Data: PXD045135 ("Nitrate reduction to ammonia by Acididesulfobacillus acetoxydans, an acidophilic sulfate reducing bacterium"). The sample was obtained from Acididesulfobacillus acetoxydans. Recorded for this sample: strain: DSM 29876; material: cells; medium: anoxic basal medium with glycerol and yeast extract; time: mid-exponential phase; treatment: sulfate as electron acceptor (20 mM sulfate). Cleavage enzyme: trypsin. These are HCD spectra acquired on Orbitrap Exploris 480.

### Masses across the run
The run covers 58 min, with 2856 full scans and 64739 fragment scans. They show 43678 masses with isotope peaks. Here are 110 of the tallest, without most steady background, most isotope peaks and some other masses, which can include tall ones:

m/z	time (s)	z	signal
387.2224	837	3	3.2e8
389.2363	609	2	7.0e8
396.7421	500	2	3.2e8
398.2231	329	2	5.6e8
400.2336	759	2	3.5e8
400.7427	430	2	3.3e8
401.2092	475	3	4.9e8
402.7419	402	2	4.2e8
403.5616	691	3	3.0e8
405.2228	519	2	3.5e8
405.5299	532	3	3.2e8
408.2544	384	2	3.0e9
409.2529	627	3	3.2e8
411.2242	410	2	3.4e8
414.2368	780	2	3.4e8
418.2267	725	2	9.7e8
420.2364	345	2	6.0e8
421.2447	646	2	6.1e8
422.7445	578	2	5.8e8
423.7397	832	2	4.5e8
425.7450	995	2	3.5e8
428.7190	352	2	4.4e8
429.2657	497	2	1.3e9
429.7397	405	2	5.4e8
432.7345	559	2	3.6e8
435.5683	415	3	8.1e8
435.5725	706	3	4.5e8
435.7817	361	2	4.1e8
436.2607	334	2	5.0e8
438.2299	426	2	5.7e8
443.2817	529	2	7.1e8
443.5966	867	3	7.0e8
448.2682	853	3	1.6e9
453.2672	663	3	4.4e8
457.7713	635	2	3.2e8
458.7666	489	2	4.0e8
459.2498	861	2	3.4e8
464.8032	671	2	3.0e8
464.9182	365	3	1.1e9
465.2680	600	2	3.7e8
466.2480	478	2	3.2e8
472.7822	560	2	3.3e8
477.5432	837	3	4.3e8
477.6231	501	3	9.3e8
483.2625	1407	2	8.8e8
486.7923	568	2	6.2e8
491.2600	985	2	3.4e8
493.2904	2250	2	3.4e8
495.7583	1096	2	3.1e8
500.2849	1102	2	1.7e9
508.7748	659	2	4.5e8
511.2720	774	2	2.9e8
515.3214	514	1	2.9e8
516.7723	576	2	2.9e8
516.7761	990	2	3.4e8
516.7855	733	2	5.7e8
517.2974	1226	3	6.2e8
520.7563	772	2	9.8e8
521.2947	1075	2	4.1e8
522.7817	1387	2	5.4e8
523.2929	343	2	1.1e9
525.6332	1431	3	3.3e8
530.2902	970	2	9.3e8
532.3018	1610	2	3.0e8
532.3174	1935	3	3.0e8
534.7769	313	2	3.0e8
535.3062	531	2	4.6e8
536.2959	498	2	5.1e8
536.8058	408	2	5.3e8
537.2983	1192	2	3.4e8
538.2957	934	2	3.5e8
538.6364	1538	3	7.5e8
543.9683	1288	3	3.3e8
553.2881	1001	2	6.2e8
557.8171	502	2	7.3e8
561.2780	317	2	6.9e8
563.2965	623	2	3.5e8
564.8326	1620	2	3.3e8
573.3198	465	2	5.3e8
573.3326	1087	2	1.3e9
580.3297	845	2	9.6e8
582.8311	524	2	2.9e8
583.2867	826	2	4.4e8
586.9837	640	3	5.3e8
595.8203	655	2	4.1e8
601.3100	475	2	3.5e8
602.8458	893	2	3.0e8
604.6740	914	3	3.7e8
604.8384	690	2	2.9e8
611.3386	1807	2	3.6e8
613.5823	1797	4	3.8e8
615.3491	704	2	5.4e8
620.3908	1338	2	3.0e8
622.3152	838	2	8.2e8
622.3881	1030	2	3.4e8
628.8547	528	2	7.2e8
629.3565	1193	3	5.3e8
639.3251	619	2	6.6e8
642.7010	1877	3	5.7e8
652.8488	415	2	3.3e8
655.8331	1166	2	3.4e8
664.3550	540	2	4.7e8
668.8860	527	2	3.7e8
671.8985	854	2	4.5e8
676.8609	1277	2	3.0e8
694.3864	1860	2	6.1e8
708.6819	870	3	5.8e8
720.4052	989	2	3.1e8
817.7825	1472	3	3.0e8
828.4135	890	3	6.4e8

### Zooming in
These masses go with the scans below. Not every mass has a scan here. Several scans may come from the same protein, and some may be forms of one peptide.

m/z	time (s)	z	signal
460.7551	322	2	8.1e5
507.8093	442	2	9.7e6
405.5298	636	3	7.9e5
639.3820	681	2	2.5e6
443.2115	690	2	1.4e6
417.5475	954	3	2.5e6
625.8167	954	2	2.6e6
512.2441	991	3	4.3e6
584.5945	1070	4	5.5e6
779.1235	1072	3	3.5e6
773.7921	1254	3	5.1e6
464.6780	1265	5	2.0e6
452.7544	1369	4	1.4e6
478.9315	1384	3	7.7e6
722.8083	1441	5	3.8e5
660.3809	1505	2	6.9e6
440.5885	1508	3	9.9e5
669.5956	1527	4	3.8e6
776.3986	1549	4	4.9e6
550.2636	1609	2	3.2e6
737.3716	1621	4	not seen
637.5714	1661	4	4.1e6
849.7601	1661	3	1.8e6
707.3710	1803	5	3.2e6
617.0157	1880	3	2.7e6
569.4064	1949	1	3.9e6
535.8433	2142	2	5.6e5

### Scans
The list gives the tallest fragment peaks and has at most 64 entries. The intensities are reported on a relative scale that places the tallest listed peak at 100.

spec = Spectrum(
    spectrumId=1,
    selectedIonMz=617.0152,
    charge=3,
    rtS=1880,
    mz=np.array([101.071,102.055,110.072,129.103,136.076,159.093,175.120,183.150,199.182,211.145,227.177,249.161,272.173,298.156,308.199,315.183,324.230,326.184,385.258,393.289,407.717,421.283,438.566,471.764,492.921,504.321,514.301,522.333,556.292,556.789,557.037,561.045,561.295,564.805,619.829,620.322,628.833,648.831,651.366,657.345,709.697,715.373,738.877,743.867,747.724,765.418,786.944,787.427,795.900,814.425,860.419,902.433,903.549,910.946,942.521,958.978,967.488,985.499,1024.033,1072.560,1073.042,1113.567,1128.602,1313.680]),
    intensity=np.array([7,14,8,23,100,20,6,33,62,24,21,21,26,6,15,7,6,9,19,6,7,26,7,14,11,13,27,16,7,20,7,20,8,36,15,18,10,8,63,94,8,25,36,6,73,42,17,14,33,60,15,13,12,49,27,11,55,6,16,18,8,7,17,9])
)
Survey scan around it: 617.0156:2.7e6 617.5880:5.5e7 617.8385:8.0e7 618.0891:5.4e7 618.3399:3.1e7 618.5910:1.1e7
Assigned peaks:
903.55  y7
786.94  y14^2
129.10  y1-H2O
648.83  b12-H2O^2
249.16  a2
102.06  imm E
136.08  imm Y
Assignment: YIEDALAGIPDRIFKK (prob. 60%)
Protein: Integrator complex subunit 11 (DEACI_2884, A0A8S0XZ37), if the peptide is right
Likely co-fragmented peptide: LLPPIITENYGQWKYHEIPR (4+), giving y1 175.12, b2 227.18, y2 272.17, b3 324.23, y3 385.26, b4 421.28, y4 514.30, y6 814.43, y7 942.52, y8 1128.60, y10 1313.68

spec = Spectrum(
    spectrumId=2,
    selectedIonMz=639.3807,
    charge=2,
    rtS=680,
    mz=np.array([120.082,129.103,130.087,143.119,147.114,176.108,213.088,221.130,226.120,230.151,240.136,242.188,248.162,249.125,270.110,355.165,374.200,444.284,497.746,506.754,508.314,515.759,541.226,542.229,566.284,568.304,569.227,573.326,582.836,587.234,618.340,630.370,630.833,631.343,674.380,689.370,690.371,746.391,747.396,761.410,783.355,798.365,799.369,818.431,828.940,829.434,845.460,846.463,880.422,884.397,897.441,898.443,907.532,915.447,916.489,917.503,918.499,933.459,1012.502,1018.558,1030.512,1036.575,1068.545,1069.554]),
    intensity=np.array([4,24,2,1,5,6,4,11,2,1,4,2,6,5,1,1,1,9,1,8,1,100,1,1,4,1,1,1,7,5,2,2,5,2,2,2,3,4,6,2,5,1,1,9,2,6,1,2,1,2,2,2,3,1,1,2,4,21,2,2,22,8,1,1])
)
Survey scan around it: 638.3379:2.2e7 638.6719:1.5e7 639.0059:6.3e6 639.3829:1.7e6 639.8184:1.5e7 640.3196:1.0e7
Assigned peaks:
147.11  y1
248.16  y2
508.31  y4
907.53  y8
1036.58  y9
582.84  y10^2
242.19  b2
129.10  y1-H2O
130.09  y1-NH3
230.15  y2-H2O
1018.56  y9-H2O
630.37  parent-H2O^2
120.08  imm F
Assignment: IKEGDKVLFTK (prob. 90%)
Protein: Co-chaperonin GroES (groES, A0A8S0X5N0)
Likely co-fragmented peptide: EKPQEGEVVAVGPGKMEK (3+), giving y6 689.37, y7 746.39, b7 798.37, y8 845.46, b8 897.44

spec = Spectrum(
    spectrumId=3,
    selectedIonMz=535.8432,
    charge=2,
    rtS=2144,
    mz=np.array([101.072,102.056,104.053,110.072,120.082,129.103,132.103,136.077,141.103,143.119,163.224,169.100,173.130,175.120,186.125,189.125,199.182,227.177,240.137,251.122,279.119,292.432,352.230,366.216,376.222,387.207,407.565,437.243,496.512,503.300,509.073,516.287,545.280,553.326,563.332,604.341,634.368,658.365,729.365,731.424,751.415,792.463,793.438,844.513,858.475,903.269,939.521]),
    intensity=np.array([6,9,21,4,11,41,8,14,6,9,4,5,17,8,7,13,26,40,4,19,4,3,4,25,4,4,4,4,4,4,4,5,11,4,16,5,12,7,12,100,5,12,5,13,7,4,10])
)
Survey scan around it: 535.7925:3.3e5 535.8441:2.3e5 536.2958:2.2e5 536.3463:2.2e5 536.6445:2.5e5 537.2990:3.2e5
Assigned peaks:
175.12  y1
563.33  y5
634.37  y6
731.42  y7
366.22  y7^2
844.51  y8
227.18  b2
199.18  a2
141.10  internal PA-CO
169.10  internal PA
387.21  internal PAFA
120.08  imm F
Assignment: ILIPAFALGR (prob. 99%)
Protein: Integrator complex subunit 11 (DEACI_2884, A0A8S0XZ37)

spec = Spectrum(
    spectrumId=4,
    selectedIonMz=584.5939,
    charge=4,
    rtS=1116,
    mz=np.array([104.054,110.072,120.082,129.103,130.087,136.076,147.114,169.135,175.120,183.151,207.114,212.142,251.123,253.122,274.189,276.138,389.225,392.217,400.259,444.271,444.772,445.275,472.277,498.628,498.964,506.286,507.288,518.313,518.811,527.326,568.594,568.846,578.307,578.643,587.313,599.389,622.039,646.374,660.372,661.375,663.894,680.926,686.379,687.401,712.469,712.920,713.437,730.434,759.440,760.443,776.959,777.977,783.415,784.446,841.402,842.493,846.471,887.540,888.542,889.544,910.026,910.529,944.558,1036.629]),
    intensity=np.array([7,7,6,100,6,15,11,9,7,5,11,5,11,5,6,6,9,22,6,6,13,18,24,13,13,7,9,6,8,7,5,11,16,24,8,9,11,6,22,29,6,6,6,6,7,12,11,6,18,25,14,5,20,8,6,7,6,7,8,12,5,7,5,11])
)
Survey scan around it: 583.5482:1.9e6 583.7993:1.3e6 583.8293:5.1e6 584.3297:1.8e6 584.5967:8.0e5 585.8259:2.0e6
Assigned peaks:
147.11  y1
472.28  y4
587.31  y5
686.38  y6
783.42  y7
392.22  y7^2
498.63  y13^3
910.03  y16^2
276.14  b2
389.23  b3
842.49  b7
712.92  b12^2
776.96  b13^2
518.31  b13^3
622.04  b16^3
687.40  b18^3
129.10  y1-H2O
130.09  y1-NH3
680.93  y12-H2O^2
568.59  parent-CH4SO^4
104.05  imm M
498.96  y13^3 M+1
568.85  parent-CH4SO^4 M+1
910.53  y16^2 M+1
Assignment: M(+15.99)KIKPLDDRVLVKPVDPVEK (prob. 99%)
Protein: Co-chaperonin GroES (groES, A0A8S0X5N0)

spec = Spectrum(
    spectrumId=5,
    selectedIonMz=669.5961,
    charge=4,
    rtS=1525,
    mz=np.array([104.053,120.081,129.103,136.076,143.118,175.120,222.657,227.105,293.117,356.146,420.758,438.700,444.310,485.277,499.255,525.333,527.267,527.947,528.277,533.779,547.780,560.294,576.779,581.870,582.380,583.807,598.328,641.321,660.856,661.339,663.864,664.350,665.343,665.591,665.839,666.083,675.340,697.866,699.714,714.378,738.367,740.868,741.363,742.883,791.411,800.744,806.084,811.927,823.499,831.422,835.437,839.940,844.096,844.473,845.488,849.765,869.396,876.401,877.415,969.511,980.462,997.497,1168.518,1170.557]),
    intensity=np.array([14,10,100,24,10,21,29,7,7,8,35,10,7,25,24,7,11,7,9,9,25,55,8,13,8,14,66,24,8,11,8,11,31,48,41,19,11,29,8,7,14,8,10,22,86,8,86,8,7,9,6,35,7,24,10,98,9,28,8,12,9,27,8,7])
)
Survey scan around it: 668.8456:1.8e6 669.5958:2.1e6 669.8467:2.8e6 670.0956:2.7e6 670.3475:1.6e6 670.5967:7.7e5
Assigned peaks:
175.12  y1
444.31  y3
222.66  y3^2
420.76  y7^2
485.28  y8^2
598.33  y10^2
714.38  y12^2
742.88  y13^2
791.41  y14^2
527.95  y14^3
839.94  y15^2
560.29  y15^3
699.71  y18^3
806.08  y21^3
849.77  y22^3
997.50  b8
499.26  b8^2
547.78  b9^2
675.34  b12^2
740.87  b13^2
831.42  y15-NH3^2
980.46  b8-NH3
665.34  parent-NH3^4
227.11  internal PE
356.15  internal PEE
104.05  imm M
120.08  imm F
136.08  imm Y
528.28  y14^3 M+1
665.59  parent-NH3^4 M+1
665.84  parent-NH3^4 M+2
Assignment: KMGFDRVYPPGTMPEEPIADLRR (prob. 99%)
Protein: Glutamate mutase sigma subunit (glmS, A0A8S0Y1I9)

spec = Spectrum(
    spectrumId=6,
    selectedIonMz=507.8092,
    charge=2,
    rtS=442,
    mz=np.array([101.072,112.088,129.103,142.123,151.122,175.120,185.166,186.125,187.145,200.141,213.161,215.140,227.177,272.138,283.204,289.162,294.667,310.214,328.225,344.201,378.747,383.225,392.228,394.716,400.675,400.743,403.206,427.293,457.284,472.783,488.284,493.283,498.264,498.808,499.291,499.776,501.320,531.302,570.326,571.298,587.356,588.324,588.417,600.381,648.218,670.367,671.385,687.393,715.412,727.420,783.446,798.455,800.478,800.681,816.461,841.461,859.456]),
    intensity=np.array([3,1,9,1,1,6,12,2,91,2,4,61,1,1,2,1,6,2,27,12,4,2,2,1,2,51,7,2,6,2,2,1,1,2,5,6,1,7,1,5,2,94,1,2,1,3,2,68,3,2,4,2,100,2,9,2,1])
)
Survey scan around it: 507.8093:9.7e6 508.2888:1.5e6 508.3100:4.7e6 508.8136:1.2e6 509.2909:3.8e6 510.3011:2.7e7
Assigned peaks:
175.12  y1
289.16  y2
403.21  y3
531.30  y4
588.32  y5
294.67  y5^2
687.39  y6
344.20  y6^2
800.48  y7
400.74  y7^2
457.28  y8^2
215.14  b2
328.23  b3
427.29  b4
272.14  y2-NH3
571.30  y5-NH3
670.37  y6-NH3
783.45  y7-NH3
392.23  y7-NH3^2
310.21  b3-H2O
187.15  a2
498.81  parent-H2O^2
499.29  parent-NH3^2
185.17  internal LV-CO
186.13  internal GK
213.16  internal LV
227.18  internal IL
112.09  imm R-NH3
Assignment: TILVGKNNR (prob. 99%)
Protein: Rqc2 homolog RqcH (rqcH, A0A8S0W9S4)

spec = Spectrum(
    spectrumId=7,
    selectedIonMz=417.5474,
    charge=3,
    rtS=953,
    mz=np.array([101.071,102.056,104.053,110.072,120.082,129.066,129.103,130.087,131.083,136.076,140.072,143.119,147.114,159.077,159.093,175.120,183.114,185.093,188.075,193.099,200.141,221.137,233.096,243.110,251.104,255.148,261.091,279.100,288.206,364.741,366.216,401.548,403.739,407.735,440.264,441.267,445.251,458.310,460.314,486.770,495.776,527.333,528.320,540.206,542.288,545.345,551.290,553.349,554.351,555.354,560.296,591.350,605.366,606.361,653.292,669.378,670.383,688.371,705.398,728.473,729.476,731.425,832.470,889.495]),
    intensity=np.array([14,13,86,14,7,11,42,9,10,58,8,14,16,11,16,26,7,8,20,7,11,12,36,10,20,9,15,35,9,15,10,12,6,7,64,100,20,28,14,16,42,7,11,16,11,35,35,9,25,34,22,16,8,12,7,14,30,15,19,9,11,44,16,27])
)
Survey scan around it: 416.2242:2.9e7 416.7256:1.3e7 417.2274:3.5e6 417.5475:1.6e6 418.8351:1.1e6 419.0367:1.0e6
Assigned peaks:
147.11  y1
545.35  y4
731.43  y5
366.22  y5^2
832.47  y6
889.50  y7
445.25  y7^2
495.78  y8^2
560.30  y9^2
261.09  b2
129.10  y1-H2O
130.09  y1-NH3
200.14  y3-NH3^2
527.33  y4-H2O
528.32  y4-NH3
407.74  y6-H2O^2
486.77  y8-H2O^2
551.29  y9-H2O^2
233.10  a2
102.06  imm E
104.05  imm M
159.09  imm W
Assignment: METGTWERIK (prob. 99%)
Protein: Cyclic pyranopterin monophosphate synthase (moaC, A0A8S0WX52)

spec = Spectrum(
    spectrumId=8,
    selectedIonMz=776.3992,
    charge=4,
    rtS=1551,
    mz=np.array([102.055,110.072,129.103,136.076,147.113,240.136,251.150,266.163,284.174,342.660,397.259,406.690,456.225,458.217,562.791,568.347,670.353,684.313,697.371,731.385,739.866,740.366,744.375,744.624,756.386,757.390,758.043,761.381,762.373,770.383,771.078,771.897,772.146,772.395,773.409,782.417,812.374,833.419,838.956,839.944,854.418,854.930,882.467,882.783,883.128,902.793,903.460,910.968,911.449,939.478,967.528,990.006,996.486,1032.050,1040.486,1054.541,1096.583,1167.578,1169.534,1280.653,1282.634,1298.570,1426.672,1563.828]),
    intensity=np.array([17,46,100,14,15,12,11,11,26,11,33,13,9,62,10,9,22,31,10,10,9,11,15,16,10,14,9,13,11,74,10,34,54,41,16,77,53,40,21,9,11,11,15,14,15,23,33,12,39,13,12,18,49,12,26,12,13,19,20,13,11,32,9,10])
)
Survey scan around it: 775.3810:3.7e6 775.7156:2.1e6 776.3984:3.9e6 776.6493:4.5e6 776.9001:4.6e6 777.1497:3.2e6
Assigned peaks:
147.11  y1
284.17  y2
397.26  y3
670.35  y6
833.42  y7
996.49  y8
562.79  y9^2
1563.83  y14
782.42  y14^2
838.96  y15^2
967.53  y17^2
1032.05  y18^2
1096.58  y19^2
731.39  y19^3
882.47  y23^3
458.22  b3
684.31  b5
342.66  b5^2
812.37  b6
406.69  b6^2
911.45  b7
456.23  b7^2
1040.49  b8
1169.53  b9
1298.57  b10
1426.67  b11
770.38  b12^2
854.42  b14^2
910.97  b15^2
939.48  b16^2
990.01  b17^2
757.39  b19^3
129.10  y1-H2O
266.16  y2-H2O
773.41  y14-H2O^2
761.38  b12-H2O^2
771.90  parent-H2O^4
772.15  parent-NH3^4
251.15  internal IH
568.35  internal PALGTK
102.06  imm E
110.07  imm H
136.08  imm Y
772.40  parent-NH3^4 M+1
Assignment: RWDPEQVEEEKIPALGTKYYSADIHK (prob. 99%)
Protein: Polyamine aminopropyltransferase (speE, A0A8S0W6K7)

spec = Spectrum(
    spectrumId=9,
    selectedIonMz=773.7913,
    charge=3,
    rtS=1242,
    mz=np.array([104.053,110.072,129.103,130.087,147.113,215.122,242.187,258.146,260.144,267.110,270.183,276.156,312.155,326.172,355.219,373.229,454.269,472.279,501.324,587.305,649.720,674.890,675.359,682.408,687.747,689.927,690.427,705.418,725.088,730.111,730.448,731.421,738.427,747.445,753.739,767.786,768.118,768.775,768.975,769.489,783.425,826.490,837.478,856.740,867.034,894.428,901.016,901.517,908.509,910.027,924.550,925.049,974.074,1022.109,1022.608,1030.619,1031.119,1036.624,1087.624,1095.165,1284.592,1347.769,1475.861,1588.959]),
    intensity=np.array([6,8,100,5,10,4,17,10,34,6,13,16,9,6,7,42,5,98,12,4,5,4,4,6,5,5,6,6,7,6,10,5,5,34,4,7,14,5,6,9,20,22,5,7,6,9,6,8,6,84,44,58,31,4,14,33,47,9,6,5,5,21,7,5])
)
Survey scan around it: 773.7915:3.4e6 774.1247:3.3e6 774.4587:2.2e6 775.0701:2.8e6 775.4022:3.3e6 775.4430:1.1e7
Compared with scan 4, the neutral mass is about 15.99 Da lighter. Recurring here: scan 4's y1, y4, y5, y7 and y16^2. Moved by the same mass, divided by the ion's charge: scan 4's b2 to 260.14, b3 to 373.23, b7 to 826.49, b13^2 to 768.98.
Assigned peaks:
147.11  y1
276.16  y2
472.28  y4
587.31  y5
783.43  y7
689.93  y12^2
747.45  y13^2
910.03  y16^2
974.07  y17^2
649.72  y17^3
1030.62  y18^2
730.11  y19^3
260.14  b2
373.23  b3
501.32  b4
826.49  b7
768.98  b13^2
867.03  b15^2
924.55  b16^2
1022.61  b18^2
129.10  y1-H2O
130.09  y1-NH3
258.15  y2-H2O
454.27  y4-H2O
1475.86  y13-H2O
901.02  y16-H2O^2
901.52  y16-NH3^2
1022.11  y18-NH3^2
355.22  b3-H2O
767.79  parent-H2O^3
768.12  parent-NH3^3
242.19  internal KI
312.16  internal PVD
326.17  internal PLD
104.05  imm M
690.43  y12^2 M+1
730.45  y19^3 M+1
925.05  b16^2 M+1
1031.12  y18^2 M+1
Assignment: MKIKPLDDRVLVKPVDPVEK (prob. 99%)
Protein: Co-chaperonin GroES (groES, A0A8S0X5N0)

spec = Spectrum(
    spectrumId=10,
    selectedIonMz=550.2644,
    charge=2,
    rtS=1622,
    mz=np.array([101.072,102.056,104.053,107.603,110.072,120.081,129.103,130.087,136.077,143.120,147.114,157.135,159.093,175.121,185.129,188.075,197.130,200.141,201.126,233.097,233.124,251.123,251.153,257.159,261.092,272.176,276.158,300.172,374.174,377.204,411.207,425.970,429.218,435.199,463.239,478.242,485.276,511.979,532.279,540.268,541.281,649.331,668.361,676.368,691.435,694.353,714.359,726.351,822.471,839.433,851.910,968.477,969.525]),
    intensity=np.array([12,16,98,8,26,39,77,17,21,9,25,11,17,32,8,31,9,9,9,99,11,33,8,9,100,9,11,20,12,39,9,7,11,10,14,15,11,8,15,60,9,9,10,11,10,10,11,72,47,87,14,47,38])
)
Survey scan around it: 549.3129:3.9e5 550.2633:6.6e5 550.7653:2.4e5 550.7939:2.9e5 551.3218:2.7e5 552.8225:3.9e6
Assigned peaks:
147.11  y1
276.16  y2
377.20  y3
540.27  y4
726.35  y5
839.43  y6
968.48  y7
261.09  b2
374.17  b3
129.10  y1-H2O
130.09  y1-NH3
411.21  y6-H2O^2
233.10  a2
272.18  internal LW-CO
300.17  internal LW
429.22  internal ELW
463.24  internal LWY
102.06  imm E
104.05  imm M
136.08  imm Y
159.09  imm W
Assignment: MELWYTEK (prob. 99%)
Protein: Polyamine aminopropyltransferase (speE, A0A8S0W6K7)

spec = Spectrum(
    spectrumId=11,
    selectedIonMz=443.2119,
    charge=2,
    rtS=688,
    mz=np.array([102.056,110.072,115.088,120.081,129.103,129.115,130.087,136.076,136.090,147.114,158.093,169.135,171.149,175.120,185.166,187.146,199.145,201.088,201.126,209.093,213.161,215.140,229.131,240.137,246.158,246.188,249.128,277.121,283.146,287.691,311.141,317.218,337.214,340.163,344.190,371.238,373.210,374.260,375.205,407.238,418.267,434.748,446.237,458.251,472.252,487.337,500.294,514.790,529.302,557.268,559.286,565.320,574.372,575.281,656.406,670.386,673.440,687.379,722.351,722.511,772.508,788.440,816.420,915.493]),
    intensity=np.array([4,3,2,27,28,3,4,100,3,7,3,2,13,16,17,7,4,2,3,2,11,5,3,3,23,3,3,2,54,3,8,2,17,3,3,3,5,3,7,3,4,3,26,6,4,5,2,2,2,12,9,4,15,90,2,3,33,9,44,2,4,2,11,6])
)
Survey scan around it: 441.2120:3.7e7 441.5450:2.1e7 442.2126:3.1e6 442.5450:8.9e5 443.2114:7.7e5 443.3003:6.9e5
Assigned peaks:
175.12  y1
246.16  y2
375.21  y3
446.24  y4
575.28  y5
722.35  y6
311.14  b2
158.09  y1-NH3
229.13  y2-NH3
557.27  y5-H2O
283.15  a2
201.09  internal EA
277.12  internal FE
102.06  imm E
120.08  imm F
129.12  imm R
136.08  imm Y
Assignment: YFEAEAR (prob. 99%)
Protein: Integrator complex subunit 11 (DEACI_2884, A0A8S0XZ37)
Likely co-fragmented peptide: VVTLVEKSPEAR (3+), giving b2 199.15, y4 472.25, y5 559.29, y6 687.38, y7 816.42, y8 915.49

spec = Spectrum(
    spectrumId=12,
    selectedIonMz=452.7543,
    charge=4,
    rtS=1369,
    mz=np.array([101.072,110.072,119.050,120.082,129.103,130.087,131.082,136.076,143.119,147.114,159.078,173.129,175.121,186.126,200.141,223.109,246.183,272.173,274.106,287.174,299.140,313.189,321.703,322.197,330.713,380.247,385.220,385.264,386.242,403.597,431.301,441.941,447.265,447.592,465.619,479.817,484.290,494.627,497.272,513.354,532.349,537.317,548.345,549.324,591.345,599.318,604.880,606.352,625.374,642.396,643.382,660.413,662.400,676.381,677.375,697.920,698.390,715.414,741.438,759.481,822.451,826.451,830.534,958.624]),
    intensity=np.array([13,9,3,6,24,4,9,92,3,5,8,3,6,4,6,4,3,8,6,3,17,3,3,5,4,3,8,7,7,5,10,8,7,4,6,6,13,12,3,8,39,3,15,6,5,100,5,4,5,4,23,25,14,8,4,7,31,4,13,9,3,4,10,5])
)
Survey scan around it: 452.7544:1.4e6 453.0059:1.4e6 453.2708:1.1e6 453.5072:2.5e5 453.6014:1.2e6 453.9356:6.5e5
Assigned peaks:
175.12  y1
272.17  y2
385.26  y3
513.35  y4
660.41  y5
330.71  y5^2
759.48  y6
380.25  y6^2
830.53  y7
958.62  y8
479.82  y8^2
548.35  y9^2
604.88  y10^2
403.60  y10^3
662.40  y11^2
441.94  y11^3
697.92  y12^2
465.62  y12^3
741.44  y13^2
494.63  y13^3
643.38  y5-NH3
322.20  y5-NH3^2
299.14  a2
131.08  internal SA-CO
159.08  internal SA
200.14  internal KA
274.11  internal SAD
110.07  imm H
120.08  imm F
136.08  imm Y
Assignment: YYSADIHKAVFKLPR (prob. 99%)
Protein: Polyamine aminopropyltransferase (speE, A0A8S0W6K7)
Likely co-fragmented peptide: RIDVDVQTGKVK (3+), giving y1 147.11, y2 246.18, b3 385.22, y4 431.30, b4 484.29, y5 532.35, b5 599.32, b6 698.39, b7 826.45

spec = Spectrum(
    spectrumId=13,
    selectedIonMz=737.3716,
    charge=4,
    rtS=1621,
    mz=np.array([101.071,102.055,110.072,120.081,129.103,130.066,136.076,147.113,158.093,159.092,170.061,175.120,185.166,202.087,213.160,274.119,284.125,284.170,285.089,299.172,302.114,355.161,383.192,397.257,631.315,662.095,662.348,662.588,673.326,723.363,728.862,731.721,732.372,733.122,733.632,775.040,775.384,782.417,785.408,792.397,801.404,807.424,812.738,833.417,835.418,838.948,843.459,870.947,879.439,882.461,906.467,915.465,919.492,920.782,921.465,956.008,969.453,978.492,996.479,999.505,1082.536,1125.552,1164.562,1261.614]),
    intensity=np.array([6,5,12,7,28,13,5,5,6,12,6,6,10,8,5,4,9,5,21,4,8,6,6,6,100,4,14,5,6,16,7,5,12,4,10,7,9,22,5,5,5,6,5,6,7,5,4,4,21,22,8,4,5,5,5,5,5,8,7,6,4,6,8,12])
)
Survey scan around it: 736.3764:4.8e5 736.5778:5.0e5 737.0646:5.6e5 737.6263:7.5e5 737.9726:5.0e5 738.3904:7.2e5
Against scan 8, the neutral mass is about 156.11 Da lighter. Recurring here: scan 8's y1, y2, y3, y7, y8, y14^2, y15^2 and y23^3. Shifted by that mass: scan 8's b3 to 302.11 (b2 here).
Assigned peaks:
147.11  y1
284.17  y2
397.26  y3
833.42  y7
996.48  y8
782.42  y14^2
838.95  y15^2
882.46  y23^3
662.10  y23^4
920.78  y24^3
302.11  b2
129.10  y1-H2O
274.12  a2
733.12  parent-NH3^4
355.16  internal PEQ
101.07  imm Q
102.06  imm E
110.07  imm H
136.08  imm Y
159.09  imm W
Assignment: WDPEQVEEEKIPALGTKYYSADIHK (prob. 90%)
Protein: Polyamine aminopropyltransferase (speE, A0A8S0W6K7)
Likely co-fragmented peptide: LVPGEVSENFNIR (2+), giving y1 175.12, b2 213.16, y6 792.40, y7 879.44, y10 1164.56, y11 1261.61

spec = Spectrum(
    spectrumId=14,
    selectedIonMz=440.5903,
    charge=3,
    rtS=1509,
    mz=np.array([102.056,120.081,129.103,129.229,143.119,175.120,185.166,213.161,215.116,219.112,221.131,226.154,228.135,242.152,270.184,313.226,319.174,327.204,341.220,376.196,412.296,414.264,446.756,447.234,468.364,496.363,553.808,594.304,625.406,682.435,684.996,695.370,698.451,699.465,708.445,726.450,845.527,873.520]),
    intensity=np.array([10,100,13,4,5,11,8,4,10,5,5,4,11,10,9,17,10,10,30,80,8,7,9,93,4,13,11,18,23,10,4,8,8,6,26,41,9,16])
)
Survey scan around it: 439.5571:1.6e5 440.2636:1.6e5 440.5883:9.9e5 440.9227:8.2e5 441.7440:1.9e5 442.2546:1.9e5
Assigned peaks:
175.12  y1
319.17  y3
376.20  y4
447.23  y5
594.30  y6
496.36  b4
625.41  b5
726.45  b6
873.52  b7
215.12  y2-NH3
708.45  b6-H2O
845.53  a7
219.11  internal FA
102.06  imm E
120.08  imm F
Assignment: LRLLETFAGSGR (prob. 99%)
Protein: Ferric uptake regulator family (DEACI_0286, A0A8S0X303)

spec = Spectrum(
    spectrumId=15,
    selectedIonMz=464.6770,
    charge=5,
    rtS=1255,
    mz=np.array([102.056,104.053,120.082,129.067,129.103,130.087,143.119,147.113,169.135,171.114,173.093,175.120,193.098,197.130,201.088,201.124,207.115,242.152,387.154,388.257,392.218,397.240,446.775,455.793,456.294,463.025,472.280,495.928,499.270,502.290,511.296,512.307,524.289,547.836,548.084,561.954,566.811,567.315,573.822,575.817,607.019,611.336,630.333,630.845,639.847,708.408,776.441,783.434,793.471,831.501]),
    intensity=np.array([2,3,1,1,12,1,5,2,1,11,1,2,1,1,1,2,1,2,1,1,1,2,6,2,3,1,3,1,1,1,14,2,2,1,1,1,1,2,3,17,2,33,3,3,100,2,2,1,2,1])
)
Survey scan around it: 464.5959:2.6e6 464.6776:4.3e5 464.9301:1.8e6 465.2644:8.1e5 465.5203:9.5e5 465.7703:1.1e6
The same neutral mass as scan 9, at another charge and at about the same time. Shared peaks include scan 9's y1, y4 and y7.
Assigned peaks:
147.11  y1
472.28  y4
783.43  y7
392.22  y7^2
607.02  y16^3
129.10  y1-H2O
130.09  y1-NH3
102.06  imm E
104.05  imm M
Assignment: MKIKPLDDRVLVKPVDPVEK (prob. 60%)
Protein: Co-chaperonin GroES (groES, A0A8S0X5N0), if the peptide is right

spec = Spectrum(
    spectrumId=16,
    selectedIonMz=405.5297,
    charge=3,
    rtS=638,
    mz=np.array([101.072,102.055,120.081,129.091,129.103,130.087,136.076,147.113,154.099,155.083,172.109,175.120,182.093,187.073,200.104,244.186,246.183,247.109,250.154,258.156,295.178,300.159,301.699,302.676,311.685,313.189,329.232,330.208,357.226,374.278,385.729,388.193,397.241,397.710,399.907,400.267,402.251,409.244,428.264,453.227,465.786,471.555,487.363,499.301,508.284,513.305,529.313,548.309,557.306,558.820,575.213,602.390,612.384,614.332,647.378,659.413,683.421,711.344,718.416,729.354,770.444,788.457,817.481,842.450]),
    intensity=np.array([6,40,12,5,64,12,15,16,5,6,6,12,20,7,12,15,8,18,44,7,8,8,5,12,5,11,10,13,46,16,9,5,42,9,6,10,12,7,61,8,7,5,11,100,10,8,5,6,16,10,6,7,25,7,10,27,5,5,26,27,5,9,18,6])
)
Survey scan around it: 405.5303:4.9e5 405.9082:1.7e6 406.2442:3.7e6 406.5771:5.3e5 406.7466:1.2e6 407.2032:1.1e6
Assigned peaks: no assignments
Assignment: none found

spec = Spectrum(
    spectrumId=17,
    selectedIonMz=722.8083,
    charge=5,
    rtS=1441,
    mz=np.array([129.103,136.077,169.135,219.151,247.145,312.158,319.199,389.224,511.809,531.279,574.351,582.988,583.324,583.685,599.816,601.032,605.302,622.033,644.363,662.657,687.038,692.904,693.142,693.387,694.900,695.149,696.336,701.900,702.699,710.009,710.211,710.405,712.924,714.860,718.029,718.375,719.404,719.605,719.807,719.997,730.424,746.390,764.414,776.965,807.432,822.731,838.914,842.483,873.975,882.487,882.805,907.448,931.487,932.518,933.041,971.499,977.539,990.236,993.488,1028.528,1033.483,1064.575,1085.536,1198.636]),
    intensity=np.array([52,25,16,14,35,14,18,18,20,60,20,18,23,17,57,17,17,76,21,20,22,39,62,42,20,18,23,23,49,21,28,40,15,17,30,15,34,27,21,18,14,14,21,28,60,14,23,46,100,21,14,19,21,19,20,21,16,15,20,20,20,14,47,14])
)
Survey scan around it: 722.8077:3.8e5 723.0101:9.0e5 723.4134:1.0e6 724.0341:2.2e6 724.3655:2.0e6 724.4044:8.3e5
Relative to scan 4, the neutral mass is about 1274.66 Da heavier. Shared peaks include that scan's b3, b7, b12^2, b13^2 and b16^3.
Assigned peaks:
319.20  y3
531.28  y5
644.36  y6
807.43  y7
977.54  y9
1064.58  y10
873.98  y16^2
582.99  y16^3
931.49  y17^2
389.22  b3
842.48  b7
712.92  b12^2
776.97  b13^2
583.69  b15^3
622.03  b16^3
730.42  b19^3
129.10  y1-H2O
710.01  parent-CH4SO^5
719.40  parent-NH3^5
312.16  internal PVD
136.08  imm Y
583.32  y16^3 M+1
710.21  parent-CH4SO^5 M+1
710.41  parent-CH4SO^5 M+2
719.61  parent-NH3^5 M+1
719.81  parent-NH3^5 M+2
Assignment: M(+15.99)KIKPLDDRVLVKPVDPVEKTQSGIYLPDTAK (prob. 90%)
Protein: Co-chaperonin GroES (groES, A0A8S0X5N0)

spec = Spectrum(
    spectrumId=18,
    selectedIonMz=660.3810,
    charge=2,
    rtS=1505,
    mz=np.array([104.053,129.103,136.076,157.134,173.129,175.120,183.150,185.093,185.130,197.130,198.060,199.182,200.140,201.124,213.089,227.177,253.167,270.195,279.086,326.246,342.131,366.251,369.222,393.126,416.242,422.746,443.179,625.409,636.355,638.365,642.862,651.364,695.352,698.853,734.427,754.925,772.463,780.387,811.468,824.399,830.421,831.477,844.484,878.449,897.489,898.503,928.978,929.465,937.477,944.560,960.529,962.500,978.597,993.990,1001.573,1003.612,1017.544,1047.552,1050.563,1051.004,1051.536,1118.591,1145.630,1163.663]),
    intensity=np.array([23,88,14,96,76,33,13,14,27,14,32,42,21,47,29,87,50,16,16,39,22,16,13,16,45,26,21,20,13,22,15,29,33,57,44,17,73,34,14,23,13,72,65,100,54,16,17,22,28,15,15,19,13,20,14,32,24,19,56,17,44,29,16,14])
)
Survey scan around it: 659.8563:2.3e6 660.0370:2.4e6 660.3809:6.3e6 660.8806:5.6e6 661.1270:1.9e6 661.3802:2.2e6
Assigned peaks:
175.12  y1
695.35  y7
824.40  y8
937.48  y9
1050.56  y10
270.20  b2
625.41  b5
944.56  b8
1001.57  b9
1145.63  b11
253.17  b2-NH3
366.25  b3-NH3
651.36  parent-H2O^2
Assignment: LRLLETFAGSGR (prob. 99%)
Protein: Ferric uptake regulator family (DEACI_0286, A0A8S0X303)

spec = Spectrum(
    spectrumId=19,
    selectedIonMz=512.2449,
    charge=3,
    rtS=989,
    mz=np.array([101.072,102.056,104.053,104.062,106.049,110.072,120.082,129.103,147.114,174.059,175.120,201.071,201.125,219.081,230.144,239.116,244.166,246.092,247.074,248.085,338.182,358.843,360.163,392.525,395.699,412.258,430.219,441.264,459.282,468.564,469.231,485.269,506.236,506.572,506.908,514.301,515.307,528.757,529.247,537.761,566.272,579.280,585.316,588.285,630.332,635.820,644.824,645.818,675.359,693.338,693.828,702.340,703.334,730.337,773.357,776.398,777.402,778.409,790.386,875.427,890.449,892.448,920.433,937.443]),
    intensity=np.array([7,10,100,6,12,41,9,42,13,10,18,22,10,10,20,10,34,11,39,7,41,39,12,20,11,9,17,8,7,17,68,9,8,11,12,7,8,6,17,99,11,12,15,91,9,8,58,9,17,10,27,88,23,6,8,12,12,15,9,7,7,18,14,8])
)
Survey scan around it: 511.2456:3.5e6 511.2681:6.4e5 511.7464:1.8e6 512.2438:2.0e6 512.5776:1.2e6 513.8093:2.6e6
Assigned peaks:
175.12  y1
459.28  y4
230.14  y4^2
675.36  y6
338.18  y6^2
790.39  y7
395.70  y7^2
469.23  y8^2
537.76  y9^2
588.29  y10^2
392.53  y10^3
644.82  y11^2
430.22  y11^3
702.34  y12^2
468.56  y12^3
247.07  b2
360.16  b3
773.36  y7-NH3
920.43  y8-NH3
528.76  y9-H2O^2
529.25  y9-NH3^2
579.28  y10-H2O^2
635.82  y11-H2O^2
693.34  y12-H2O^2
693.83  y12-NH3^2
219.08  a2
506.24  parent-H2O^3
506.57  parent-NH3^3
239.12  internal TH
102.06  imm E
104.05  imm M
110.07  imm H
120.08  imm F
506.91  parent-NH3^3 M+1
Assignment: MDLTHFDSEGRAR (prob. 99%)
Protein: Cyclic pyranopterin monophosphate synthase (moaC, A0A8S0WX52)

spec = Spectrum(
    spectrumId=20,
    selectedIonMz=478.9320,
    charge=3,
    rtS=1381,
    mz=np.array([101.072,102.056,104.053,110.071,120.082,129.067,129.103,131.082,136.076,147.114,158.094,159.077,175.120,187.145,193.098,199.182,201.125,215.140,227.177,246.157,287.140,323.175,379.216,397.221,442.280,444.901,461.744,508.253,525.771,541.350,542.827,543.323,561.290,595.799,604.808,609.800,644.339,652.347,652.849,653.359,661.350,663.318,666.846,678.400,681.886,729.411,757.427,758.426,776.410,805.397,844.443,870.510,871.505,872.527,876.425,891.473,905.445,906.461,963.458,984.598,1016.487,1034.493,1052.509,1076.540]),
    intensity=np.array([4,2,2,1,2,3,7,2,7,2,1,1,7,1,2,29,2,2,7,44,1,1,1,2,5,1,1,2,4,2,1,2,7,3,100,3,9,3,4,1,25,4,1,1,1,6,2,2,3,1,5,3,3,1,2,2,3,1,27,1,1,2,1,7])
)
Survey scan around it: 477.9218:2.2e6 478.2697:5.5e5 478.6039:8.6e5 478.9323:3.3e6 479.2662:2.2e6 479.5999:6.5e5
Assigned peaks:
175.12  y1
246.16  y2
397.22  y6^2
461.74  y7^2
525.77  y8^2
561.29  y9^2
604.81  y10^2
661.35  y11^2
227.18  b2
158.09  y1-NH3
663.32  y5-NH3
776.41  y6-NH3
905.45  y7-NH3
595.80  y10-H2O^2
652.35  y11-H2O^2
199.18  a2
131.08  internal SA-CO
159.08  internal SA
201.13  internal LS
101.07  imm Q
102.06  imm E
136.08  imm Y
652.85  y11-H2O^2 M+1
Assignment: LLSAQELYRDAR (prob. 99%)
Protein: Ferric uptake regulator family (DEACI_0286, A0A8S0X303)

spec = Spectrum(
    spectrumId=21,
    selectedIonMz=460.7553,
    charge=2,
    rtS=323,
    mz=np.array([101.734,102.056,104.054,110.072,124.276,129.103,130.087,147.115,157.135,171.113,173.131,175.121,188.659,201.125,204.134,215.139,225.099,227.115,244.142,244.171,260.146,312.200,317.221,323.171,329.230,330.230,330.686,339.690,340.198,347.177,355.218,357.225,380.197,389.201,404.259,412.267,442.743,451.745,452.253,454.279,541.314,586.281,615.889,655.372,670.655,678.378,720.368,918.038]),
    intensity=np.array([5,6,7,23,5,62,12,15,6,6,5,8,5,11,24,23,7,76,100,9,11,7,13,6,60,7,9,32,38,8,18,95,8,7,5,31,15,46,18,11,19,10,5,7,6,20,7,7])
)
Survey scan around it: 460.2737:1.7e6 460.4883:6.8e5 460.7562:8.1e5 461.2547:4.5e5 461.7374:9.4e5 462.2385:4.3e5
Assigned peaks:
147.12  y1
204.13  y2
317.22  y3
454.28  y4
541.31  y5
678.38  y6
339.69  y6^2
380.20  b3
129.10  y1-H2O
130.09  y1-NH3
330.69  y6-H2O^2
586.28  b5-H2O
102.06  a1
215.14  a2
451.75  parent-H2O^2
110.07  imm H
Assignment: EIHSHLGK (prob. 99%)
Protein: Rqc2 homolog RqcH (rqcH, A0A8S0W9S4)

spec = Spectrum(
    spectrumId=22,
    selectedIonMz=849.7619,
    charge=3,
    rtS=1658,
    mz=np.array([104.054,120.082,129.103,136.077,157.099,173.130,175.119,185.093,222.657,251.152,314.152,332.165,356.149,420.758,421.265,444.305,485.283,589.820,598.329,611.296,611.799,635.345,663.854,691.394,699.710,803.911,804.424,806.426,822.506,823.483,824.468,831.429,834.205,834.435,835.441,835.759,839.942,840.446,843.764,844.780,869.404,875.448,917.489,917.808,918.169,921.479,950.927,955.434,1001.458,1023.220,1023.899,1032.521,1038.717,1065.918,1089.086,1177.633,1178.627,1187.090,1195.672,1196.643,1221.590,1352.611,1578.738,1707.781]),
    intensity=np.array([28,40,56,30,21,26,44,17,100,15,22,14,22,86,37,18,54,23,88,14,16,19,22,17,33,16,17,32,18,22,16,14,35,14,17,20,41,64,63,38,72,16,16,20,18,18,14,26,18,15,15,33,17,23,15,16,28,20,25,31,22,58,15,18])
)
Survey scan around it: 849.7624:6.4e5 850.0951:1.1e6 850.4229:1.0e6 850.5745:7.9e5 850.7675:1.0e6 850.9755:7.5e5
Relative to scan 5, this peptide measures about 128.09 Da lighter. Shared peaks include that scan's y1, y3, y3^2, y7^2, y8^2, y10^2 and y15^2. Moved by the same mass, divided by the ion's charge: that scan's b8 to 869.40 (b7 here), b12^2 to 611.30 (b11^2 here).
Assigned peaks:
175.12  y1
444.31  y3
222.66  y3^2
420.76  y7^2
485.28  y8^2
1195.67  y10
598.33  y10^2
663.85  y11^2
839.94  y15^2
921.48  y16^2
869.40  b7
1221.59  b11
611.30  b11^2
1352.61  b12
1578.74  b14
1707.78  b15
1187.09  b21^2
822.51  y7-H2O
823.48  y7-NH3
1177.63  y10-H2O
1178.63  y10-NH3
589.82  y10-NH3^2
831.43  y15-NH3^2
950.93  b17-NH3^2
843.76  parent-H2O^3
356.15  internal PEE
104.05  imm M
120.08  imm F
136.08  imm Y
611.80  b11^2 M+1
840.45  y15^2 M+1
Assignment: MGFDRVYPPGTMPEEPIADLRR (prob. 90%)
Protein: Glutamate mutase sigma subunit (glmS, A0A8S0Y1I9)

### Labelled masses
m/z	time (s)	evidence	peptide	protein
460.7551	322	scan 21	EIHSHLGK	rqcH
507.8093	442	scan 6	TILVGKNNR	rqcH
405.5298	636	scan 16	unlabelled	-
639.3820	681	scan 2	IKEGDKVLFTK	groES
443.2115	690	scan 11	YFEAEAR	Integrator complex subunit 11 (A0A8S0XZ37)
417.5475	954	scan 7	METGTWERIK	moaC
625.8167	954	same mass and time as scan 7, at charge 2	METGTWERIK	moaC
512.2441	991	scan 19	MDLTHFDSEGRAR	moaC
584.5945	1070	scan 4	M(+15.99)KIKPLDDRVLVKPVDPVEK	groES
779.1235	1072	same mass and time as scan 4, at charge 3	M(+15.99)KIKPLDDRVLVKPVDPVEK	groES
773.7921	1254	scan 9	MKIKPLDDRVLVKPVDPVEK	groES
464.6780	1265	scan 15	MKIKPLDDRVLVKPVDPVEK (uncertain)	groES, if the peptide is right
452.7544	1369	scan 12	YYSADIHKAVFKLPR	speE
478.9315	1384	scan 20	LLSAQELYRDAR	Ferric uptake regulator family (A0A8S0X303)
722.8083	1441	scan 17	M(+15.99)KIKPLDDRVLVKPVDPVEKTQSGIYLPDTAK	groES
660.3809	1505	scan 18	LRLLETFAGSGR	Ferric uptake regulator family (A0A8S0X303)
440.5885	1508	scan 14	LRLLETFAGSGR	Ferric uptake regulator family (A0A8S0X303)
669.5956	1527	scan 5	KMGFDRVYPPGTMPEEPIADLRR	glmS
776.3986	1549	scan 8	RWDPEQVEEEKIPALGTKYYSADIHK	speE
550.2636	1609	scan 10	MELWYTEK	speE
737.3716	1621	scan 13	WDPEQVEEEKIPALGTKYYSADIHK	speE
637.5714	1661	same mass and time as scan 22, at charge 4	MGFDRVYPPGTMPEEPIADLRR	glmS
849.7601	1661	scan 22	MGFDRVYPPGTMPEEPIADLRR	glmS
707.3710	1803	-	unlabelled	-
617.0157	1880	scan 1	YIEDALAGIPDRIFKK (uncertain)	Integrator complex subunit 11 (A0A8S0XZ37), if the peptide is right
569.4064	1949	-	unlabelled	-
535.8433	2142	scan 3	ILIPAFALGR	Integrator complex subunit 11 (A0A8S0XZ37)

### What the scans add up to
- Scans 2, 4, 9 and 17: 3 peptides of Co-chaperonin GroES (groES, A0A8S0X5N0). These scans cover residues 1-32 and 53-63 of its 90 residues. Scan 15 may belong here too.
- Scans 3 and 11: 2 peptides of Integrator complex subunit 11 (DEACI_2884, A0A8S0XZ37). These scans cover residues 224-233 and 524-530 of its 833 residues. Scan 1 may belong here too.
- Scans 5 and 22: 2 peptides of Glutamate mutase sigma subunit (glmS, A0A8S0Y1I9). These scans cover residues 113-135 of its 140 residues.
- Scans 6 and 21: 2 peptides of Rqc2 homolog RqcH (rqcH, A0A8S0W9S4). These scans cover residues 315-322 and 482-490 of its 609 residues.
- Scans 7 and 19: 2 peptides of Cyclic pyranopterin monophosphate synthase (moaC, A0A8S0WX52). These scans cover residues 1-13 and 35-44 of its 161 residues.
- Scans 8, 10, 12 and 13: 4 peptides of Polyamine aminopropyltransferase (speE, A0A8S0W6K7). These scans cover residues 1-8 and 237-269 of its 276 residues.
- Scans 14, 18 and 20: 2 peptides of Ferric uptake regulator family (DEACI_0286, A0A8S0X303). These scans cover residues 34-57 of its 154 residues.